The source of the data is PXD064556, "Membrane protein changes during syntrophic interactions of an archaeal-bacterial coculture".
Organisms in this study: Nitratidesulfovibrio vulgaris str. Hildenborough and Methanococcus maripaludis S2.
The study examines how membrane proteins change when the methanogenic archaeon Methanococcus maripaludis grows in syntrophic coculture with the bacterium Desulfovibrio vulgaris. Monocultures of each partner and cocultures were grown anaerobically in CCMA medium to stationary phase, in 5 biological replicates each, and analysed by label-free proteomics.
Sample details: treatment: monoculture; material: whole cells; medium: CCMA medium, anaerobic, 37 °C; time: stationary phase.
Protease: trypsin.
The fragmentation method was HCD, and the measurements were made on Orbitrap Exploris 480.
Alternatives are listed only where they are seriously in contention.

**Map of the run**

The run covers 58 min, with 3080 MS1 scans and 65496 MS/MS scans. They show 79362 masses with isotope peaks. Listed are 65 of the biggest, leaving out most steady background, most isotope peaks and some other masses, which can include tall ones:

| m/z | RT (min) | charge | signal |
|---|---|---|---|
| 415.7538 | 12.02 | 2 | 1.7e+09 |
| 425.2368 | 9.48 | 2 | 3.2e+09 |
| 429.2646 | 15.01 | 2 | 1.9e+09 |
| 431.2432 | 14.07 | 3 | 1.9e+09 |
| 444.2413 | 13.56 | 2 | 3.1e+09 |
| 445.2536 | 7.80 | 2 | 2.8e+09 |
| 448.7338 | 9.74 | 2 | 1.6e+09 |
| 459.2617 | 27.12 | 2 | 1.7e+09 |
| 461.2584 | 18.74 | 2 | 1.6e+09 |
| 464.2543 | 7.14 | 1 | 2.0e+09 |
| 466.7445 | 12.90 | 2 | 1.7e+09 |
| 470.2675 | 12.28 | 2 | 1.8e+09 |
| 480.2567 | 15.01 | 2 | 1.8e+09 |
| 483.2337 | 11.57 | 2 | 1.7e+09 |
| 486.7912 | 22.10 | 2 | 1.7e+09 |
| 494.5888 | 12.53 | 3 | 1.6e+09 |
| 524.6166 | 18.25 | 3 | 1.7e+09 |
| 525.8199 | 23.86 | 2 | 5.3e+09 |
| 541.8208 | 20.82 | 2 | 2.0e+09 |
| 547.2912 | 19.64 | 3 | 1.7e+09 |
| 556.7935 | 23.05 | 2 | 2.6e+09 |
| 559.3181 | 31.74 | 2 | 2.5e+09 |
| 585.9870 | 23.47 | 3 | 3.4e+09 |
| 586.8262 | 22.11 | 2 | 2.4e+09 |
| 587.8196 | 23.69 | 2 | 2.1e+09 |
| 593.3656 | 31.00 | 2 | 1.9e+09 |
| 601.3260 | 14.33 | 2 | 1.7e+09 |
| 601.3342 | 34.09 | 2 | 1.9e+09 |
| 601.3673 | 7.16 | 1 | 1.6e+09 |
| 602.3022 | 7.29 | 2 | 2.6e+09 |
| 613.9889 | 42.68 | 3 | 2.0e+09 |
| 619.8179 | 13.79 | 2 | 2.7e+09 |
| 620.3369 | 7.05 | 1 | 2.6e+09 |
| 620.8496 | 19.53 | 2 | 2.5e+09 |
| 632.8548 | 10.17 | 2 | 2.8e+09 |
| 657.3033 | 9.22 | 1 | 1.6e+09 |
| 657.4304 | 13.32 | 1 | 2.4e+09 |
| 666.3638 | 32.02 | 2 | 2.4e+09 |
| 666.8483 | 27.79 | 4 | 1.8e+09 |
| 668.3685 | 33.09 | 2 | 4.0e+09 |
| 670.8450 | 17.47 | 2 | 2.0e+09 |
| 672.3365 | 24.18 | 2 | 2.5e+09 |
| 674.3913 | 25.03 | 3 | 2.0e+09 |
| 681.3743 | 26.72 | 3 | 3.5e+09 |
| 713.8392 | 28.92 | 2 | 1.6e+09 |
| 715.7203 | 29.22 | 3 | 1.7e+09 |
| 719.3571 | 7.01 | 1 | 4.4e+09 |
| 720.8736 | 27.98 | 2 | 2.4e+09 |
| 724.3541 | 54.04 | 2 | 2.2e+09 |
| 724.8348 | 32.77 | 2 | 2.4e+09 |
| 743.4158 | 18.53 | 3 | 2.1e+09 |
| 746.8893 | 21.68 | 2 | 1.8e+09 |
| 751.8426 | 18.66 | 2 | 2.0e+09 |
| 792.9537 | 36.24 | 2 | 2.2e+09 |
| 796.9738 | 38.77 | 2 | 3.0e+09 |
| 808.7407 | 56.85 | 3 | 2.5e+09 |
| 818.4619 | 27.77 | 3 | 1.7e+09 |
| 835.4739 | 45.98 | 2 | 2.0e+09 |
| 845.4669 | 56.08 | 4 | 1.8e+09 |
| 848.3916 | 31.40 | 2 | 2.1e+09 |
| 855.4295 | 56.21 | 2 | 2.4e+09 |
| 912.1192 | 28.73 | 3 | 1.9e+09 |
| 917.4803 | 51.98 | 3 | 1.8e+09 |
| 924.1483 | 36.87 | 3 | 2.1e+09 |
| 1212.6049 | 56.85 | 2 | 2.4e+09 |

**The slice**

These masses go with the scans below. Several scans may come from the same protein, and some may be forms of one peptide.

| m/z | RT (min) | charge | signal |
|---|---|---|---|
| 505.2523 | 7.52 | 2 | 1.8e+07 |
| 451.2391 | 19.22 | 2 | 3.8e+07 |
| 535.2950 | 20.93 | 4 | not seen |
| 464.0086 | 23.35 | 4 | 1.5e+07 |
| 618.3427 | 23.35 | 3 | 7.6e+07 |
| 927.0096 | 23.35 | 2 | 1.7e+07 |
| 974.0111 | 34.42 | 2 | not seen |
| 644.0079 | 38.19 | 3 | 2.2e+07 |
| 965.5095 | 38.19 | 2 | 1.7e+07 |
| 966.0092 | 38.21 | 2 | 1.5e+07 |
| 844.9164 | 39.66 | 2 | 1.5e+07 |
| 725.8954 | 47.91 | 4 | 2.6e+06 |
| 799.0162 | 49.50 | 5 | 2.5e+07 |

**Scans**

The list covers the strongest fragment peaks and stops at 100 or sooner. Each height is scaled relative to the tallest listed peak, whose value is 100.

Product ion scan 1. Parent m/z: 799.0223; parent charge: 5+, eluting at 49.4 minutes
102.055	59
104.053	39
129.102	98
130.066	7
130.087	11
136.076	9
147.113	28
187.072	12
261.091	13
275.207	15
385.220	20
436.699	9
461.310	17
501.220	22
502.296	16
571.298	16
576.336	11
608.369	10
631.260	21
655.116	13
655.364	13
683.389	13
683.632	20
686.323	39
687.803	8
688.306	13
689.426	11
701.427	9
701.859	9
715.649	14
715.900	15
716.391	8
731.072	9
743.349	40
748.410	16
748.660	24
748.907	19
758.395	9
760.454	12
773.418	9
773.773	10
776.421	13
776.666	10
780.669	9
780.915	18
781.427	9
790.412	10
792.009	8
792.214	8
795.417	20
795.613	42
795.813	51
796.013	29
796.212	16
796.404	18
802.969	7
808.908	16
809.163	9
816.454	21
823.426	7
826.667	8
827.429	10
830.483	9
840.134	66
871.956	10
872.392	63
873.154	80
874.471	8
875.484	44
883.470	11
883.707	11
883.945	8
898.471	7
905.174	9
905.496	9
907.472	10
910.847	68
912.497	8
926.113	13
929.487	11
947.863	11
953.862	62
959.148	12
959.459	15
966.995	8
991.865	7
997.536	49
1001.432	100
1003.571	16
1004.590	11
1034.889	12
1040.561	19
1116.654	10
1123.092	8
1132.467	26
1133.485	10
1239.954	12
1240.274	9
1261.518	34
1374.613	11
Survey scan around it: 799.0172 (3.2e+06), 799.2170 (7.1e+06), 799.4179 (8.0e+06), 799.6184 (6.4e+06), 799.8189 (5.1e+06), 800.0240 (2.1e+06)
First choice: not identified

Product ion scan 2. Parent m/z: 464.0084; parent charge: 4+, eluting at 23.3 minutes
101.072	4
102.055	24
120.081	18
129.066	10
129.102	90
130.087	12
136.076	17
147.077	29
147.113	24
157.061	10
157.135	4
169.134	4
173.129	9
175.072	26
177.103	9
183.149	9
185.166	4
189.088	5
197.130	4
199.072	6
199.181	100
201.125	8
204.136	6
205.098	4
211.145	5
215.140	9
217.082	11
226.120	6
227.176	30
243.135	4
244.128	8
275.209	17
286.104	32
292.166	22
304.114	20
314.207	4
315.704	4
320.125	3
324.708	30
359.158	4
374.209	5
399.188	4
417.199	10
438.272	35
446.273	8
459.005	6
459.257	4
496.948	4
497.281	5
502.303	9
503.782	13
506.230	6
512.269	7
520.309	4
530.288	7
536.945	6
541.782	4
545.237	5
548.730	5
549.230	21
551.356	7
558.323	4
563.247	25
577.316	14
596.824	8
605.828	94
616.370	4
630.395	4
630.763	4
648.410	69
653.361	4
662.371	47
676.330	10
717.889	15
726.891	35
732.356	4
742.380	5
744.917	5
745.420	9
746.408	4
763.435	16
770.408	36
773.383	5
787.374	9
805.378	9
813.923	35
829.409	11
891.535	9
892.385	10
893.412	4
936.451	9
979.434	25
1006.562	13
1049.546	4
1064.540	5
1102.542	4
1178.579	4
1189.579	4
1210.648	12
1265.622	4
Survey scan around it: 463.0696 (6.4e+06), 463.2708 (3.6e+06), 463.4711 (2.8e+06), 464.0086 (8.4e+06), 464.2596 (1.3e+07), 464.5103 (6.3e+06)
First choice: IISSEIGFDKDPIYKK, secure, 99%
Fragment ions:
* 102.055 = immonium E
* 120.081 = immonium F
* 129.102 = y1-H2O
* 130.087 = y1-NH3
* 136.076 = immonium Y
* 147.077 = internal SS-CO
* 147.113 = y1
* 157.061 = internal SS-H2O
* 173.129 = internal IS-CO
* 175.072 = internal SS
* 177.103 = internal GF-CO
* 183.149 = internal PI-CO
* 189.088 = internal SE-CO
* 199.072 = internal SE-H2O
* 199.181 = a2
* 201.125 = internal IS
* 205.098 = internal GF
* 211.145 = internal PI
* 215.140 = internal EI-CO
* 217.082 = internal SE
* 227.176 = b2
* 243.135 = internal EI
* 244.128 = internal DK
* 275.209 = y2
* 286.104 = internal SSE-H2O
* 292.166 = internal YK
* 304.114 = internal SSE
* 314.207 = b3
* 320.125 = internal GFD
* 324.708 = y5 2+
* 359.158 = internal DKD
* 374.209 = internal PIY
* 417.199 = internal ISSE
* 438.272 = y3
* 446.273 = y7 2+
* 502.303 = internal PIYK
* 503.782 = y8 2+
* 512.269 = b5-H2O
* 530.288 = b5
* 551.356 = y4
* 577.316 = y9 2+
* 596.824 = y10-H2O 2+
* 605.828 = y10 2+
* 648.410 = y5
* 653.361 = y11-H2O 2+
* 662.371 = y11 2+
* 717.889 = y12-H2O 2+
* 726.891 = y12 2+
* 745.420 = y6-H2O
* 746.408 = y6-NH3
* 763.435 = y6
* 770.408 = y13 2+
* 813.923 = y14 2+
* 891.535 = y7
* 1006.562 = y8
* 1210.648 = y10

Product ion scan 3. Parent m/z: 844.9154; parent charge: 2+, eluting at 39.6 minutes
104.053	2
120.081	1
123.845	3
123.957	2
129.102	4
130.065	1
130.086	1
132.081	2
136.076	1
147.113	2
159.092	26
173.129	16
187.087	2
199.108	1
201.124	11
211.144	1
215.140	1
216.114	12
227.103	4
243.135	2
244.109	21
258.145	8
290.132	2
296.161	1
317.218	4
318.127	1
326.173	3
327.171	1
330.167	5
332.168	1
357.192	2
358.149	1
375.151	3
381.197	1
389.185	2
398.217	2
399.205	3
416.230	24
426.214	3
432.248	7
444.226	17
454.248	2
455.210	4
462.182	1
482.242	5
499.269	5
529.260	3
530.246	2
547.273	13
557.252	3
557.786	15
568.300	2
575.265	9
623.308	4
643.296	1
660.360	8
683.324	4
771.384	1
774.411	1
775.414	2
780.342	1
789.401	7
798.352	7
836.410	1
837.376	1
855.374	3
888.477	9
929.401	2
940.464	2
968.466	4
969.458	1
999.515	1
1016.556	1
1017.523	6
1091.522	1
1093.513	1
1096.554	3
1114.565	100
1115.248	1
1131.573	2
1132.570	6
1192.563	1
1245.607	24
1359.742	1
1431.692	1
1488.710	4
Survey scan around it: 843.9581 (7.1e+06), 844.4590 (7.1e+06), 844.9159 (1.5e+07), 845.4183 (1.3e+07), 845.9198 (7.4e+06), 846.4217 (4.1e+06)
First choice: SLGWMPEVELDDGIK, secure, 99%
Fragment ions:
* 104.053 = immonium M
* 129.102 = y1-H2O
* 130.086 = y1-NH3
* 147.113 = y1
* 159.092 = immonium W
* 173.129 = a2
* 199.108 = internal PE-CO
* 201.124 = b2
* 215.140 = internal EL-CO
* 216.114 = internal GW-CO
* 227.103 = internal PE
* 243.135 = internal EL
* 244.109 = internal GW
* 258.145 = b3
* 290.132 = internal WM-CO
* 317.218 = y3
* 318.127 = internal WM
* 326.173 = internal PEV
* 357.192 = internal LGW
* 375.151 = internal GWM
* 416.230 = a4
* 426.214 = b4-H2O
* 432.248 = y4
* 444.226 = b4
* 529.260 = y5-H2O
* 530.246 = y5-NH3
* 547.273 = y5
* 557.252 = b5-H2O
* 557.786 = y10 2+
* 568.300 = internal PEVEL
* 575.265 = b5
* 623.308 = y11 2+
* 660.360 = y6
* 683.324 = internal PEVELD
* 771.384 = y7-H2O
* 789.401 = y7
* 836.410 = precursor-NH3 2+
* 888.477 = y8
* 1017.523 = y9
* 1096.554 = y10-H2O
* 1114.565 = y10
* 1245.607 = y11
* 1431.692 = y12
* 1488.710 = y13

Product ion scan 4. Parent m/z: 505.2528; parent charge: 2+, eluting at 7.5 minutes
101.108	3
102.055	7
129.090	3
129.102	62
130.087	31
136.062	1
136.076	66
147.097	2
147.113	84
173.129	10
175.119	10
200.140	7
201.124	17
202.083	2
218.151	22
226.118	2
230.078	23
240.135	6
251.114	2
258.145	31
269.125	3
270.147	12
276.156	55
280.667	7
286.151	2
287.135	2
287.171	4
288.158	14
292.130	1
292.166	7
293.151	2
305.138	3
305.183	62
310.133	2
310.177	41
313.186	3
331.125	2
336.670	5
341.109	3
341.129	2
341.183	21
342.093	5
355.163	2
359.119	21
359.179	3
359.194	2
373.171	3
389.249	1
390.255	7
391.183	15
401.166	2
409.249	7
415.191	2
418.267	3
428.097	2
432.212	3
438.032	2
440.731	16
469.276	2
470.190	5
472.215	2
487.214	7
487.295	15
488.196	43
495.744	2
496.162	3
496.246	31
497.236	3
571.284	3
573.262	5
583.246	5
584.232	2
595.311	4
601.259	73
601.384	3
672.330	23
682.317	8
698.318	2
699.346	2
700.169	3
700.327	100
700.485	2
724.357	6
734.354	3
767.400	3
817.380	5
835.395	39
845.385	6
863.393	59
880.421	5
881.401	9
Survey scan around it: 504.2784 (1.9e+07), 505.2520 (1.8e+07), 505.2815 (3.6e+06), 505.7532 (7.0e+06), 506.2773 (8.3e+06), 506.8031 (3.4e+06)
First choice: EREGEVYK, secure, 99%
Fragment ions:
* 101.108 = immonium K
* 102.055 = a1
* 129.102 = y1-H2O
* 130.087 = y1-NH3
* 136.076 = immonium Y
* 147.113 = y1
* 269.125 = b2-NH3
* 286.151 = b2
* 292.130 = b5-H2O 2+
* 292.166 = y2-H2O
* 293.151 = y2-NH3
* 310.177 = y2
* 409.249 = y3
* 415.191 = b3
* 440.731 = y7 2+
* 472.215 = b4
* 496.246 = precursor-H2O 2+
* 573.262 = a5
* 583.246 = b5-H2O
* 584.232 = b5-NH3
* 595.311 = y5
* 601.259 = b5
* 672.330 = a6
* 682.317 = b6-H2O
* 700.327 = b6
* 724.357 = y6
* 835.395 = a7
* 845.385 = b7-H2O
* 863.393 = b7

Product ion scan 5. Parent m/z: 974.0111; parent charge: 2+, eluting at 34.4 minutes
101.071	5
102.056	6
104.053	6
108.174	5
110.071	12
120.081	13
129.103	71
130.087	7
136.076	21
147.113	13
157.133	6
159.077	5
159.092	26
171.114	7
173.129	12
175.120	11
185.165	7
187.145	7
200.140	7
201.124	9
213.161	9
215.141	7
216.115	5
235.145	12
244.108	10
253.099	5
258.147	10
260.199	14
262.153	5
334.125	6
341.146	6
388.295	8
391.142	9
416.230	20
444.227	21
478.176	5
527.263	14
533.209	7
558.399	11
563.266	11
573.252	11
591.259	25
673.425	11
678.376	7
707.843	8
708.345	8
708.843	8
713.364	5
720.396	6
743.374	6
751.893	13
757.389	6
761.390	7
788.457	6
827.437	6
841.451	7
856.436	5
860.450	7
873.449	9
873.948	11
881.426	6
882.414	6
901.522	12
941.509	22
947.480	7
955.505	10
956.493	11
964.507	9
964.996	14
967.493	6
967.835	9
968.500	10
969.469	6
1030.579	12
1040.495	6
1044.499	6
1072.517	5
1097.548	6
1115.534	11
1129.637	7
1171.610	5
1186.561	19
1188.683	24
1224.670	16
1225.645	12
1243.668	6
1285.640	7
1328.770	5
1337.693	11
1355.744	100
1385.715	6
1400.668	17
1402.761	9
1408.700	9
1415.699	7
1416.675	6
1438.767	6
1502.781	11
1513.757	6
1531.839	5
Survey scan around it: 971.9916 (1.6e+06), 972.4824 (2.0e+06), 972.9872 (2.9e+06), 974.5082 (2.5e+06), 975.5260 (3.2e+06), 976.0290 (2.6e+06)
First choice: SLGWM[Oxidation]PEVELDDGIKKI with an M+1 precursor, secure, 99%
Fragment ions:
* 102.056 = immonium E
* 104.053 = immonium M
* 159.092 = immonium W
* 173.129 = a2
* 201.124 = b2
* 258.147 = b3
* 260.199 = y2
* 388.295 = y3
* 391.142 = internal GWM[Oxidation]
* 416.230 = a4
* 444.227 = b4
* 527.263 = b5-CH4SO
* 558.399 = y5
* 563.266 = a5
* 573.252 = b5-H2O
* 591.259 = b5
* 673.425 = y6
* 678.376 = y12 2+
* 743.374 = y13-NH3 2+
* 751.893 = y13 2+
* 788.457 = y7
* 841.451 = y15-CH4SO 2+
* 873.449 = y15 2+
* 873.948 = y15 2+ 13C
* 901.522 = y8
* 941.509 = precursor-CH4SO 2+
* 964.507 = precursor-H2O 2+
* 964.996 = precursor-NH3 2+
* 1030.579 = y9
* 1129.637 = y10
* 1355.744 = y12
* 1502.781 = y13

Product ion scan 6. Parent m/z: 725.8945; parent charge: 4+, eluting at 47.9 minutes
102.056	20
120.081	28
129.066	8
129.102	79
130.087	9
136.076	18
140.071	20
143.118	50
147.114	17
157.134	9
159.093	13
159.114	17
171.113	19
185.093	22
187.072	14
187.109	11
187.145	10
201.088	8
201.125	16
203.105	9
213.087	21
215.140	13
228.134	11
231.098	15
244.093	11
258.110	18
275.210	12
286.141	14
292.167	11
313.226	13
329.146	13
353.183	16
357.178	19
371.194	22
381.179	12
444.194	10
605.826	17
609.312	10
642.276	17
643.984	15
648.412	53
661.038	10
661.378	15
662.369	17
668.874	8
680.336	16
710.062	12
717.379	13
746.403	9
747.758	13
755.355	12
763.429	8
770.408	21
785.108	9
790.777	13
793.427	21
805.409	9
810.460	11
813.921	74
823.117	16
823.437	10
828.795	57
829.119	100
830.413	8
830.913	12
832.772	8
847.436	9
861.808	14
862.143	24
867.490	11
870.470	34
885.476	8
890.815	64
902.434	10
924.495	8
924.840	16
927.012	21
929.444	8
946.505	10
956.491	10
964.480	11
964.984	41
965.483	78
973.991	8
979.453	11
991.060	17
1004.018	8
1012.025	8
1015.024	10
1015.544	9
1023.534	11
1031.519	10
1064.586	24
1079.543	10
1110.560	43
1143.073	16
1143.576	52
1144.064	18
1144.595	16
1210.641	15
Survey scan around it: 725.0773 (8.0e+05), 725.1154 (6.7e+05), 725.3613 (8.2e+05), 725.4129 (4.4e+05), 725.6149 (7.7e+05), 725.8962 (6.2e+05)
Compared with scan 2, this peptide measures about 1047.54 Da heavier. The peaks in common include that scan's y2, y5, y6, y10, y10 2+, y11 2+, y13 2+ and y14 2+.
First choice: ETSVNELFKIISSEIGFDKDPIYKK, secure, 99%
Fragment ions:
* 102.056 = a1
* 120.081 = immonium F
* 129.102 = y1-H2O
* 130.087 = y1-NH3
* 136.076 = immonium Y
* 147.114 = y1
* 203.105 = a2
* 213.087 = b2-H2O
* 231.098 = b2
* 275.210 = y2
* 357.178 = internal NEL
* 605.826 = y10 2+
* 642.276 = b6-H2O
* 648.412 = y5
* 661.038 = y17 3+
* 661.378 = y17 3+ 13C
* 662.369 = y11 2+
* 710.062 = y18 3+
* 746.403 = y6-NH3
* 747.758 = y19 3+
* 755.355 = b7-H2O
* 763.429 = y6
* 770.408 = y13 2+
* 790.777 = y20 3+
* 805.409 = y14-NH3 2+
* 813.921 = y14 2+
* 828.795 = y21 3+
* 861.808 = y22 3+
* 862.143 = y22 3+ 13C
* 870.470 = y15 2+
* 890.815 = y23 3+
* 902.434 = b8-H2O
* 924.495 = y24 3+
* 927.012 = y16 2+
* 991.060 = y17 2+
* 1031.519 = b9-NH3
* 1064.586 = y18 2+
* 1144.595 = b10-NH3
* 1210.641 = y10

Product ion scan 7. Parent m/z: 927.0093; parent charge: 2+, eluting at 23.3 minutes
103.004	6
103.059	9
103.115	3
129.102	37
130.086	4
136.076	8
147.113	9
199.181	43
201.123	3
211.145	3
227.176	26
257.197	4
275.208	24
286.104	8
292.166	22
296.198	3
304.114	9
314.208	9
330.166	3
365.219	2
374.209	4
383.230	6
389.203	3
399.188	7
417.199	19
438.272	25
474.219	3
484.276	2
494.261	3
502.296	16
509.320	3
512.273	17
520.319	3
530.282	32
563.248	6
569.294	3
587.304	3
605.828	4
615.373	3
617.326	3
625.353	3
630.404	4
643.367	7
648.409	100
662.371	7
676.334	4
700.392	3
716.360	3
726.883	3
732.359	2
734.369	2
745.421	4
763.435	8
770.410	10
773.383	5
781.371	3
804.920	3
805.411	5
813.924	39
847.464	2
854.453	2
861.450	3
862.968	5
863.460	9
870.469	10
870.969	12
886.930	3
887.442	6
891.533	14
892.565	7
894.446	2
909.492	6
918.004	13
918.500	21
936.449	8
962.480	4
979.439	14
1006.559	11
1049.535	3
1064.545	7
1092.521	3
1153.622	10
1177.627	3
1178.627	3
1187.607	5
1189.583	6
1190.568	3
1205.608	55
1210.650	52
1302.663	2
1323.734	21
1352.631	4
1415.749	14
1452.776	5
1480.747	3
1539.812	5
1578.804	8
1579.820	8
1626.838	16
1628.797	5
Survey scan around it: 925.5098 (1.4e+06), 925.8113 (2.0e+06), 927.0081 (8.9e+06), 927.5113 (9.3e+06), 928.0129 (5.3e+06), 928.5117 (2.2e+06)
Same neutral mass as scan 2, in a different charge state and at about the same time. The peaks in common include scan 2's y6, y7, y8, y10, y10 2+, y11 2+, y13 2+ and y14 2+.
First choice: IISSEIGFDKDPIYKK, secure, 99%
Fragment ions:
* 129.102 = y1-H2O
* 130.086 = y1-NH3
* 136.076 = immonium Y
* 147.113 = y1
* 199.181 = a2
* 201.123 = internal IS
* 211.145 = internal PI
* 227.176 = b2
* 257.197 = y2-H2O
* 275.208 = y2
* 286.104 = internal SSE-H2O
* 292.166 = internal YK
* 296.198 = b3-H2O
* 304.114 = internal SSE
* 314.208 = b3
* 330.166 = internal SEI
* 374.209 = internal PIY
* 383.230 = b4-H2O
* 417.199 = internal ISSE
* 438.272 = y3
* 512.273 = b5-H2O
* 530.282 = b5
* 605.828 = y10 2+
* 615.373 = a6
* 625.353 = b6-H2O
* 643.367 = b6
* 648.409 = y5
* 662.371 = y11 2+
* 700.392 = b7
* 745.421 = y6-H2O
* 763.435 = y6
* 770.410 = y13 2+
* 804.920 = y14-H2O 2+
* 805.411 = y14-NH3 2+
* 813.924 = y14 2+
* 847.464 = b8
* 870.469 = y15 2+
* 870.969 = y15 2+ 13C
* 891.533 = y7
* 918.004 = precursor-H2O 2+
* 918.500 = precursor-NH3 2+
* 962.480 = b9
* 1006.559 = y8
* 1153.622 = y9
* 1187.607 = b11-H2O
* 1205.608 = b11
* 1210.650 = y10
* 1302.663 = b12
* 1323.734 = y11
* 1415.749 = b13
* 1452.776 = y12
* 1539.812 = y13
* 1578.804 = b14
* 1579.820 = b14 13C
* 1626.838 = y14

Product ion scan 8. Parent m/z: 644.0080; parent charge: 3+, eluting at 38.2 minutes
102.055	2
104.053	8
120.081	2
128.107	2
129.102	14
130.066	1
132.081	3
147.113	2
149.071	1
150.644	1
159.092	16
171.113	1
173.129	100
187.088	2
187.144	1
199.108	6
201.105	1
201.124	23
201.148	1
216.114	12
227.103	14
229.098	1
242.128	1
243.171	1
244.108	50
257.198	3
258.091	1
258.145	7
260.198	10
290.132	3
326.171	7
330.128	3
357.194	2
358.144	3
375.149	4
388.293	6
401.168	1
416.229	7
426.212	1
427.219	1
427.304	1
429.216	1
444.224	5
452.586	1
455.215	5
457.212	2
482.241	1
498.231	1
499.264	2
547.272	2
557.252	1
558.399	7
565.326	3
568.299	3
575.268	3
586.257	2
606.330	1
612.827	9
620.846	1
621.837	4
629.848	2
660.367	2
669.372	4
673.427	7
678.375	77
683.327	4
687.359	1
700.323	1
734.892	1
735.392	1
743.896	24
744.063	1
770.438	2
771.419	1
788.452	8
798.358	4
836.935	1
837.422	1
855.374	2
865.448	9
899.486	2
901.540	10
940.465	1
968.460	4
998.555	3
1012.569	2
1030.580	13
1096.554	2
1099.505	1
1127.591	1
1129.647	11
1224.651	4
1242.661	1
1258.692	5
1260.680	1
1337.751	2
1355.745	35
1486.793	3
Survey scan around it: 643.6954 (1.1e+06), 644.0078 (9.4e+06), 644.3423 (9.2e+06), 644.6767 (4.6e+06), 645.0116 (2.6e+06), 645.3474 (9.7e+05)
Against scan 3, the neutral mass is about 241.19 Da heavier. Shared peaks include scan 3's b2, b3, b4 and b5. Moved by the same mass: that scan's y1 to 388.293 (y3 here), y3 to 558.399 (y5 here), y4 to 673.427 (y6 here), y5 to 788.452 (y7 here), y6 to 901.540 (y8 here).
First choice: SLGWMPEVELDDGIKKI, secure, 99%
Fragment ions:
* 102.055 = immonium E
* 104.053 = immonium M
* 159.092 = immonium W
* 171.113 = internal LG
* 173.129 = a2
* 199.108 = internal PE-CO
* 201.124 = b2
* 216.114 = internal GW-CO
* 227.103 = internal PE
* 243.171 = y2-NH3
* 244.108 = internal GW
* 257.198 = internal KK
* 258.145 = b3
* 260.198 = y2
* 326.171 = internal PEV
* 357.194 = internal LGW
* 358.144 = internal MPE
* 375.149 = internal GWM
* 388.293 = y3
* 401.168 = internal LDDG
* 416.229 = a4
* 426.212 = b4-H2O
* 427.304 = internal GIKK
* 444.224 = b4
* 455.215 = internal PEVE
* 457.212 = internal MPEV
* 547.272 = a5
* 557.252 = b5-H2O
* 558.399 = y5
* 565.326 = y10 2+
* 568.299 = internal PEVEL
* 575.268 = b5
* 620.846 = y11-H2O 2+
* 629.848 = y11 2+
* 669.372 = y12-H2O 2+
* 673.427 = y6
* 678.375 = y12 2+
* 683.327 = internal PEVELD
* 734.892 = y13-H2O 2+
* 735.392 = y13-H2O 2+ 13C
* 743.896 = y13 2+
* 770.438 = y7-H2O
* 771.419 = y7-NH3
* 788.452 = y7
* 836.935 = y14 2+
* 865.448 = y15 2+
* 901.540 = y8
* 1012.569 = y9-H2O
* 1030.580 = y9
* 1129.647 = y10
* 1258.692 = y11
* 1355.745 = y12
* 1486.793 = y13

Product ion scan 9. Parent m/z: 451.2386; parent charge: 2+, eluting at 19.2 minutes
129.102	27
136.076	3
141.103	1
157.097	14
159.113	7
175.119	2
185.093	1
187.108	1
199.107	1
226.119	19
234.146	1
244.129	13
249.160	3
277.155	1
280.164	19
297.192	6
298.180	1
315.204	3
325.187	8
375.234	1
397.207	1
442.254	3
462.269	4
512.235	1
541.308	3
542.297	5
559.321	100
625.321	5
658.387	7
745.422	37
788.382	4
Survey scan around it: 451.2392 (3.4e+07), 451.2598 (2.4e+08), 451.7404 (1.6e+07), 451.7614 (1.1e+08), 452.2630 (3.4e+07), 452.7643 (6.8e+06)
First choice: IYIDYSK, favoured, 65%; else LYIDYSK, outside chance, 25%
Fragment ions (top candidate):
* 129.102 = y1-H2O
* 136.076 = immonium Y
* 234.146 = y2
* 249.160 = a2
* 277.155 = b2
* 397.207 = y3
* 512.235 = y4
* 625.321 = y5
* 788.382 = y6
Probable co-eluting peptide: GVSVPSISR (2+), giving b2 157.097, y1 175.119, b3 244.129, y3 375.234, y4 462.269, y5 559.321, y6 658.387, y7 745.422

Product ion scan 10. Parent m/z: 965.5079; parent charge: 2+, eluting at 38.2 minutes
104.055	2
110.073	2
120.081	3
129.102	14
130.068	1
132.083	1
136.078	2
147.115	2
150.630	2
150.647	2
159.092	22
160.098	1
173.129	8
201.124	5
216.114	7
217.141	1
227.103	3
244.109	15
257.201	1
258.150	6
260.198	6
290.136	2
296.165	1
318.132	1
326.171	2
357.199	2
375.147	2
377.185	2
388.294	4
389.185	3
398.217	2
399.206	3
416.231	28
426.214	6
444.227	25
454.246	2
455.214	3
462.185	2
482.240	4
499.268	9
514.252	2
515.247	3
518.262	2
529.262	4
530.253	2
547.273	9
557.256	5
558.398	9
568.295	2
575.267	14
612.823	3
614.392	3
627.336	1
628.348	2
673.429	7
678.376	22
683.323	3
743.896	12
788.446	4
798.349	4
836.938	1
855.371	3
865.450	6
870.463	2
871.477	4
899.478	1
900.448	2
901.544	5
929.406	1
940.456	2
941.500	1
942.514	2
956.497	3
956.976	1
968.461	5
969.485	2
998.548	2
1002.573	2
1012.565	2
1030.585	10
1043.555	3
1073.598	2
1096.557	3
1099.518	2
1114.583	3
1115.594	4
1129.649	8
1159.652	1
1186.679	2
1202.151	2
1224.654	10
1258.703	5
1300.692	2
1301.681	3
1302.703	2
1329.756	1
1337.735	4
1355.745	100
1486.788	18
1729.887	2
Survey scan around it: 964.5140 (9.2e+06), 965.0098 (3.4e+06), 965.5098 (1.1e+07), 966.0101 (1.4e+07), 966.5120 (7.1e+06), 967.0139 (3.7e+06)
The same neutral mass as scan 8, in a different charge state and at about the same time. The peaks in common include scan 8's y10, y11, y12, y12 2+, y13, y13 2+, y14 2+ and y15 2+.
First choice: SLGWMPEVELDDGIKKI, secure, 99%
Fragment ions:
* 104.055 = immonium M
* 159.092 = immonium W
* 173.129 = a2
* 201.124 = b2
* 216.114 = internal GW-CO
* 227.103 = internal PE
* 244.109 = internal GW
* 260.198 = y2
* 326.171 = internal PEV
* 375.147 = internal GWM
* 388.294 = y3
* 416.231 = a4
* 426.214 = b4-H2O
* 444.227 = b4
* 455.214 = internal PEVE
* 547.273 = a5
* 557.256 = b5-H2O
* 558.398 = y5
* 575.267 = b5
* 673.429 = y6
* 678.376 = y12 2+
* 683.323 = internal PEVELD
* 743.896 = y13 2+
* 788.446 = y7
* 836.938 = y14 2+
* 865.450 = y15 2+
* 901.544 = y8
* 956.497 = precursor-H2O 2+
* 1012.565 = y9-H2O
* 1030.585 = y9
* 1129.649 = y10
* 1258.703 = y11
* 1337.735 = y12-H2O
* 1355.745 = y12
* 1486.788 = y13
* 1729.887 = y15

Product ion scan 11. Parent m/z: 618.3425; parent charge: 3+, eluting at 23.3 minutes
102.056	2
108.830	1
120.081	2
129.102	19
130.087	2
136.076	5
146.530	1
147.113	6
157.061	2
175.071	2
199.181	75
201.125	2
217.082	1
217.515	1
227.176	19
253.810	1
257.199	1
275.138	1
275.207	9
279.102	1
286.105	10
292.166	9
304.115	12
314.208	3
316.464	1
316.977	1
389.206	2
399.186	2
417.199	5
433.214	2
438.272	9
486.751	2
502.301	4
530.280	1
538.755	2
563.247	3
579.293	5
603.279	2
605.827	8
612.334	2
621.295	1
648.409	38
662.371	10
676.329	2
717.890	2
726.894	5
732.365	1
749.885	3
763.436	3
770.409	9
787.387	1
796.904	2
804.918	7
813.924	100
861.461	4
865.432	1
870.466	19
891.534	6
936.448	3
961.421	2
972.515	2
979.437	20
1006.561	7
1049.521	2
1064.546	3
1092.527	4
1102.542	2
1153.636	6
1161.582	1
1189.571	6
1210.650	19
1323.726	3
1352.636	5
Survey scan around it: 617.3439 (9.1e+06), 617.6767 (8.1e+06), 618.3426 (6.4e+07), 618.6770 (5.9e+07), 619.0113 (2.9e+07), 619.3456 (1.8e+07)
The same neutral mass as scan 2, in a different charge state and at about the same time. Shared peaks include scan 2's y7, y8, y10, y10 2+, y11 2+, y12 2+, y13 2+ and y14 2+.
First choice: IISSEIGFDKDPIYKK, secure, 99%
Fragment ions:
* 102.056 = immonium E
* 120.081 = immonium F
* 129.102 = y1-H2O
* 130.087 = y1-NH3
* 136.076 = immonium Y
* 147.113 = y1
* 157.061 = internal SS-H2O
* 175.071 = internal SS
* 199.181 = a2
* 201.125 = internal IS
* 217.082 = internal SE
* 227.176 = b2
* 257.199 = y2-H2O
* 275.207 = y2
* 286.105 = internal SSE-H2O
* 292.166 = internal YK
* 304.115 = internal SSE
* 314.208 = b3
* 417.199 = internal ISSE
* 438.272 = y3
* 502.301 = internal PIYK
* 530.280 = b5
* 605.827 = y10 2+
* 612.334 = precursor-H2O 3+
* 648.409 = y5
* 662.371 = y11 2+
* 717.890 = y12-H2O 2+
* 726.894 = y12 2+
* 763.436 = y6
* 770.409 = y13 2+
* 804.918 = y14-H2O 2+
* 813.924 = y14 2+
* 861.461 = y15-H2O 2+
* 870.466 = y15 2+
* 891.534 = y7
* 1006.561 = y8
* 1153.636 = y9
* 1210.650 = y10
* 1323.726 = y11

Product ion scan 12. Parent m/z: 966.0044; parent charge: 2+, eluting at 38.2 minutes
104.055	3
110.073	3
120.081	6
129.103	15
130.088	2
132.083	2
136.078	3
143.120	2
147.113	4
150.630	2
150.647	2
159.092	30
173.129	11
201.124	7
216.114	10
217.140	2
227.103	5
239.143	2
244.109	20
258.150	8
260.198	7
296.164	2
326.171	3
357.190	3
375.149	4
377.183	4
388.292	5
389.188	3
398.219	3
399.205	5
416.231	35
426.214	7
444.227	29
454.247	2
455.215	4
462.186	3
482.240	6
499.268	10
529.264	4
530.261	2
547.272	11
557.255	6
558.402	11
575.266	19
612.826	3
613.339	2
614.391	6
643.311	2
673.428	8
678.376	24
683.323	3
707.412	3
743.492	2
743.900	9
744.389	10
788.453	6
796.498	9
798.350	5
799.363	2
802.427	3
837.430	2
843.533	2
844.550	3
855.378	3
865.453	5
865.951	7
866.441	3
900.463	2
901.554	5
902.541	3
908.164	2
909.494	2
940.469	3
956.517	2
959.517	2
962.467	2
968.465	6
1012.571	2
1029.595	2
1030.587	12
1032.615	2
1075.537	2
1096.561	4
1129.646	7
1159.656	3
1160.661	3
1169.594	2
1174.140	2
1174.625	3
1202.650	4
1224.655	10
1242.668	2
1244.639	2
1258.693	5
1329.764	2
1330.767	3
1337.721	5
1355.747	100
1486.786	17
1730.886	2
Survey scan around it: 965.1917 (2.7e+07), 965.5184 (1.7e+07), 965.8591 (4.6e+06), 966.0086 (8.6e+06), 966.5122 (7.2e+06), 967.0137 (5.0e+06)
First choice: SLGWMPEVELDDGIKKI with an M+1 precursor, secure, 99%
Fragment ions:
* 104.055 = immonium M
* 159.092 = immonium W
* 173.129 = a2
* 201.124 = b2
* 216.114 = internal GW-CO
* 227.103 = internal PE
* 244.109 = internal GW
* 260.198 = y2
* 326.171 = internal PEV
* 375.149 = internal GWM
* 388.292 = y3
* 416.231 = a4
* 426.214 = b4-H2O
* 444.227 = b4
* 455.215 = internal PEVE
* 547.272 = a5
* 557.255 = b5-H2O
* 558.402 = y5
* 575.266 = b5
* 673.428 = y6
* 678.376 = y12 2+
* 683.323 = internal PEVELD
* 743.900 = y13 2+
* 788.453 = y7
* 865.453 = y15 2+
* 865.951 = y15 2+ 13C
* 1012.571 = y9-H2O
* 1030.587 = y9
* 1129.646 = y10
* 1258.693 = y11
* 1355.747 = y12
* 1486.786 = y13

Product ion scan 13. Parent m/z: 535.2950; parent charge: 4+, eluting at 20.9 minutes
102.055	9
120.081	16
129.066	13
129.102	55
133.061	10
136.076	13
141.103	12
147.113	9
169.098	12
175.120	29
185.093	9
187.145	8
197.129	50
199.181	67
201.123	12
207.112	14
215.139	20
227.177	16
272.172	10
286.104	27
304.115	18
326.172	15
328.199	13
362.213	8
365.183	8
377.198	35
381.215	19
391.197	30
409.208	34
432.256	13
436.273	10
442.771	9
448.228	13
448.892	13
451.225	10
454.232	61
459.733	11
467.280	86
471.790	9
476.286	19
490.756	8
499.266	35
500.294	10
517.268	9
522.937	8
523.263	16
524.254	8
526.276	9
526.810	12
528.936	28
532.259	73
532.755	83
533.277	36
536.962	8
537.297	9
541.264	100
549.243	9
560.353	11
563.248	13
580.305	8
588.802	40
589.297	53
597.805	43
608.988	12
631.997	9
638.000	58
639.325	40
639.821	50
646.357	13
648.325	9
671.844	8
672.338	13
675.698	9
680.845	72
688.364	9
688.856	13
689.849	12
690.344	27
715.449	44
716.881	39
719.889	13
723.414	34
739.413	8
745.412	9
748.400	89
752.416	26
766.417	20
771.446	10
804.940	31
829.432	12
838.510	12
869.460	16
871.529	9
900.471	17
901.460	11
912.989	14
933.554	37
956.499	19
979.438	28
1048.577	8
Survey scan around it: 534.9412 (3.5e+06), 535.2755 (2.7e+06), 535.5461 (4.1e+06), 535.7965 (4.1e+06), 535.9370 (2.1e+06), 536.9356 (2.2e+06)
Against scan 11, the neutral mass is about 285.15 Da heavier. The peaks in common include scan 11's b2. Shifted by that mass: that scan's y1 to 432.256 (y3 here), y2 to 560.353 (y4 here), y3 to 723.414 (y5 here), y5 to 933.554 (y7 here), y6 to 1048.577 (y8 here).
First choice: IISSEIGFDKDPIYKKER, secure, 99%
Fragment ions:
* 102.055 = immonium E
* 120.081 = immonium F
* 136.076 = immonium Y
* 175.120 = y1
* 199.181 = a2
* 227.177 = b2
* 286.104 = internal SSE-H2O
* 304.115 = internal SSE
* 326.172 = internal DPI
* 362.213 = y5 2+
* 391.197 = internal FDK
* 432.256 = y3
* 467.280 = y7 2+
* 499.266 = y12 3+
* 536.962 = y13 3+
* 537.297 = y13 3+ 13C
* 560.353 = y4
* 608.988 = y15 3+
* 638.000 = y16 3+
* 646.357 = y10 2+
* 675.698 = y17 3+
* 719.889 = y11 2+
* 723.414 = y5
* 748.400 = y12 2+
* 804.940 = y13 2+
* 869.460 = y14 2+
* 912.989 = y15 2+
* 933.554 = y7
* 956.499 = y16 2+
* 1048.577 = y8

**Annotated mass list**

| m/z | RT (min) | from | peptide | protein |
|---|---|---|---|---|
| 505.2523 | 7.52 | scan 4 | EREGEVYK | UDP-glucose 4-epimerase related (Q6LYA1) |
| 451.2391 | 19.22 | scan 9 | IYIDYSK (I or L uncertain) | UDP-glucose 4-epimerase related (Q6LYA1) |
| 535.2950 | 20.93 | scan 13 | IISSEIGFDKDPIYKKER | UDP-glucose 4-epimerase related (Q6LYA1) |
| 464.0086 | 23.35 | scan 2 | IISSEIGFDKDPIYKK | UDP-glucose 4-epimerase related (Q6LYA1) |
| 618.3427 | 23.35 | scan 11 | IISSEIGFDKDPIYKK | UDP-glucose 4-epimerase related (Q6LYA1) |
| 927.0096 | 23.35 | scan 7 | IISSEIGFDKDPIYKK | UDP-glucose 4-epimerase related (Q6LYA1) |
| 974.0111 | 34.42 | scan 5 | SLGWM[Oxidation]PEVELDDGIKKI with an M+1 precursor | UDP-glucose 4-epimerase related (Q6LYA1) |
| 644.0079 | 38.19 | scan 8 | SLGWMPEVELDDGIKKI | UDP-glucose 4-epimerase related (Q6LYA1) |
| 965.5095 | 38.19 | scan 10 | SLGWMPEVELDDGIKKI | UDP-glucose 4-epimerase related (Q6LYA1) |
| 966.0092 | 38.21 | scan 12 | SLGWMPEVELDDGIKKI with an M+1 precursor | UDP-glucose 4-epimerase related (Q6LYA1) |
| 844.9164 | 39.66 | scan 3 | SLGWMPEVELDDGIK | UDP-glucose 4-epimerase related (Q6LYA1) |
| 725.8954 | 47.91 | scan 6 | ETSVNELFKIISSEIGFDKDPIYKK | UDP-glucose 4-epimerase related (Q6LYA1) |
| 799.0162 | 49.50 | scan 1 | unknown | - |

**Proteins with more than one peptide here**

- Scans 2, 3, 4, 5, 6, 7, 8, 9, 10, 11, 12 and 13: 7 peptides of UDP-glucose 4-epimerase related (MMP1090, Q6LYA1). These scans cover residues 248-287 and 290-306 of its 306 residues.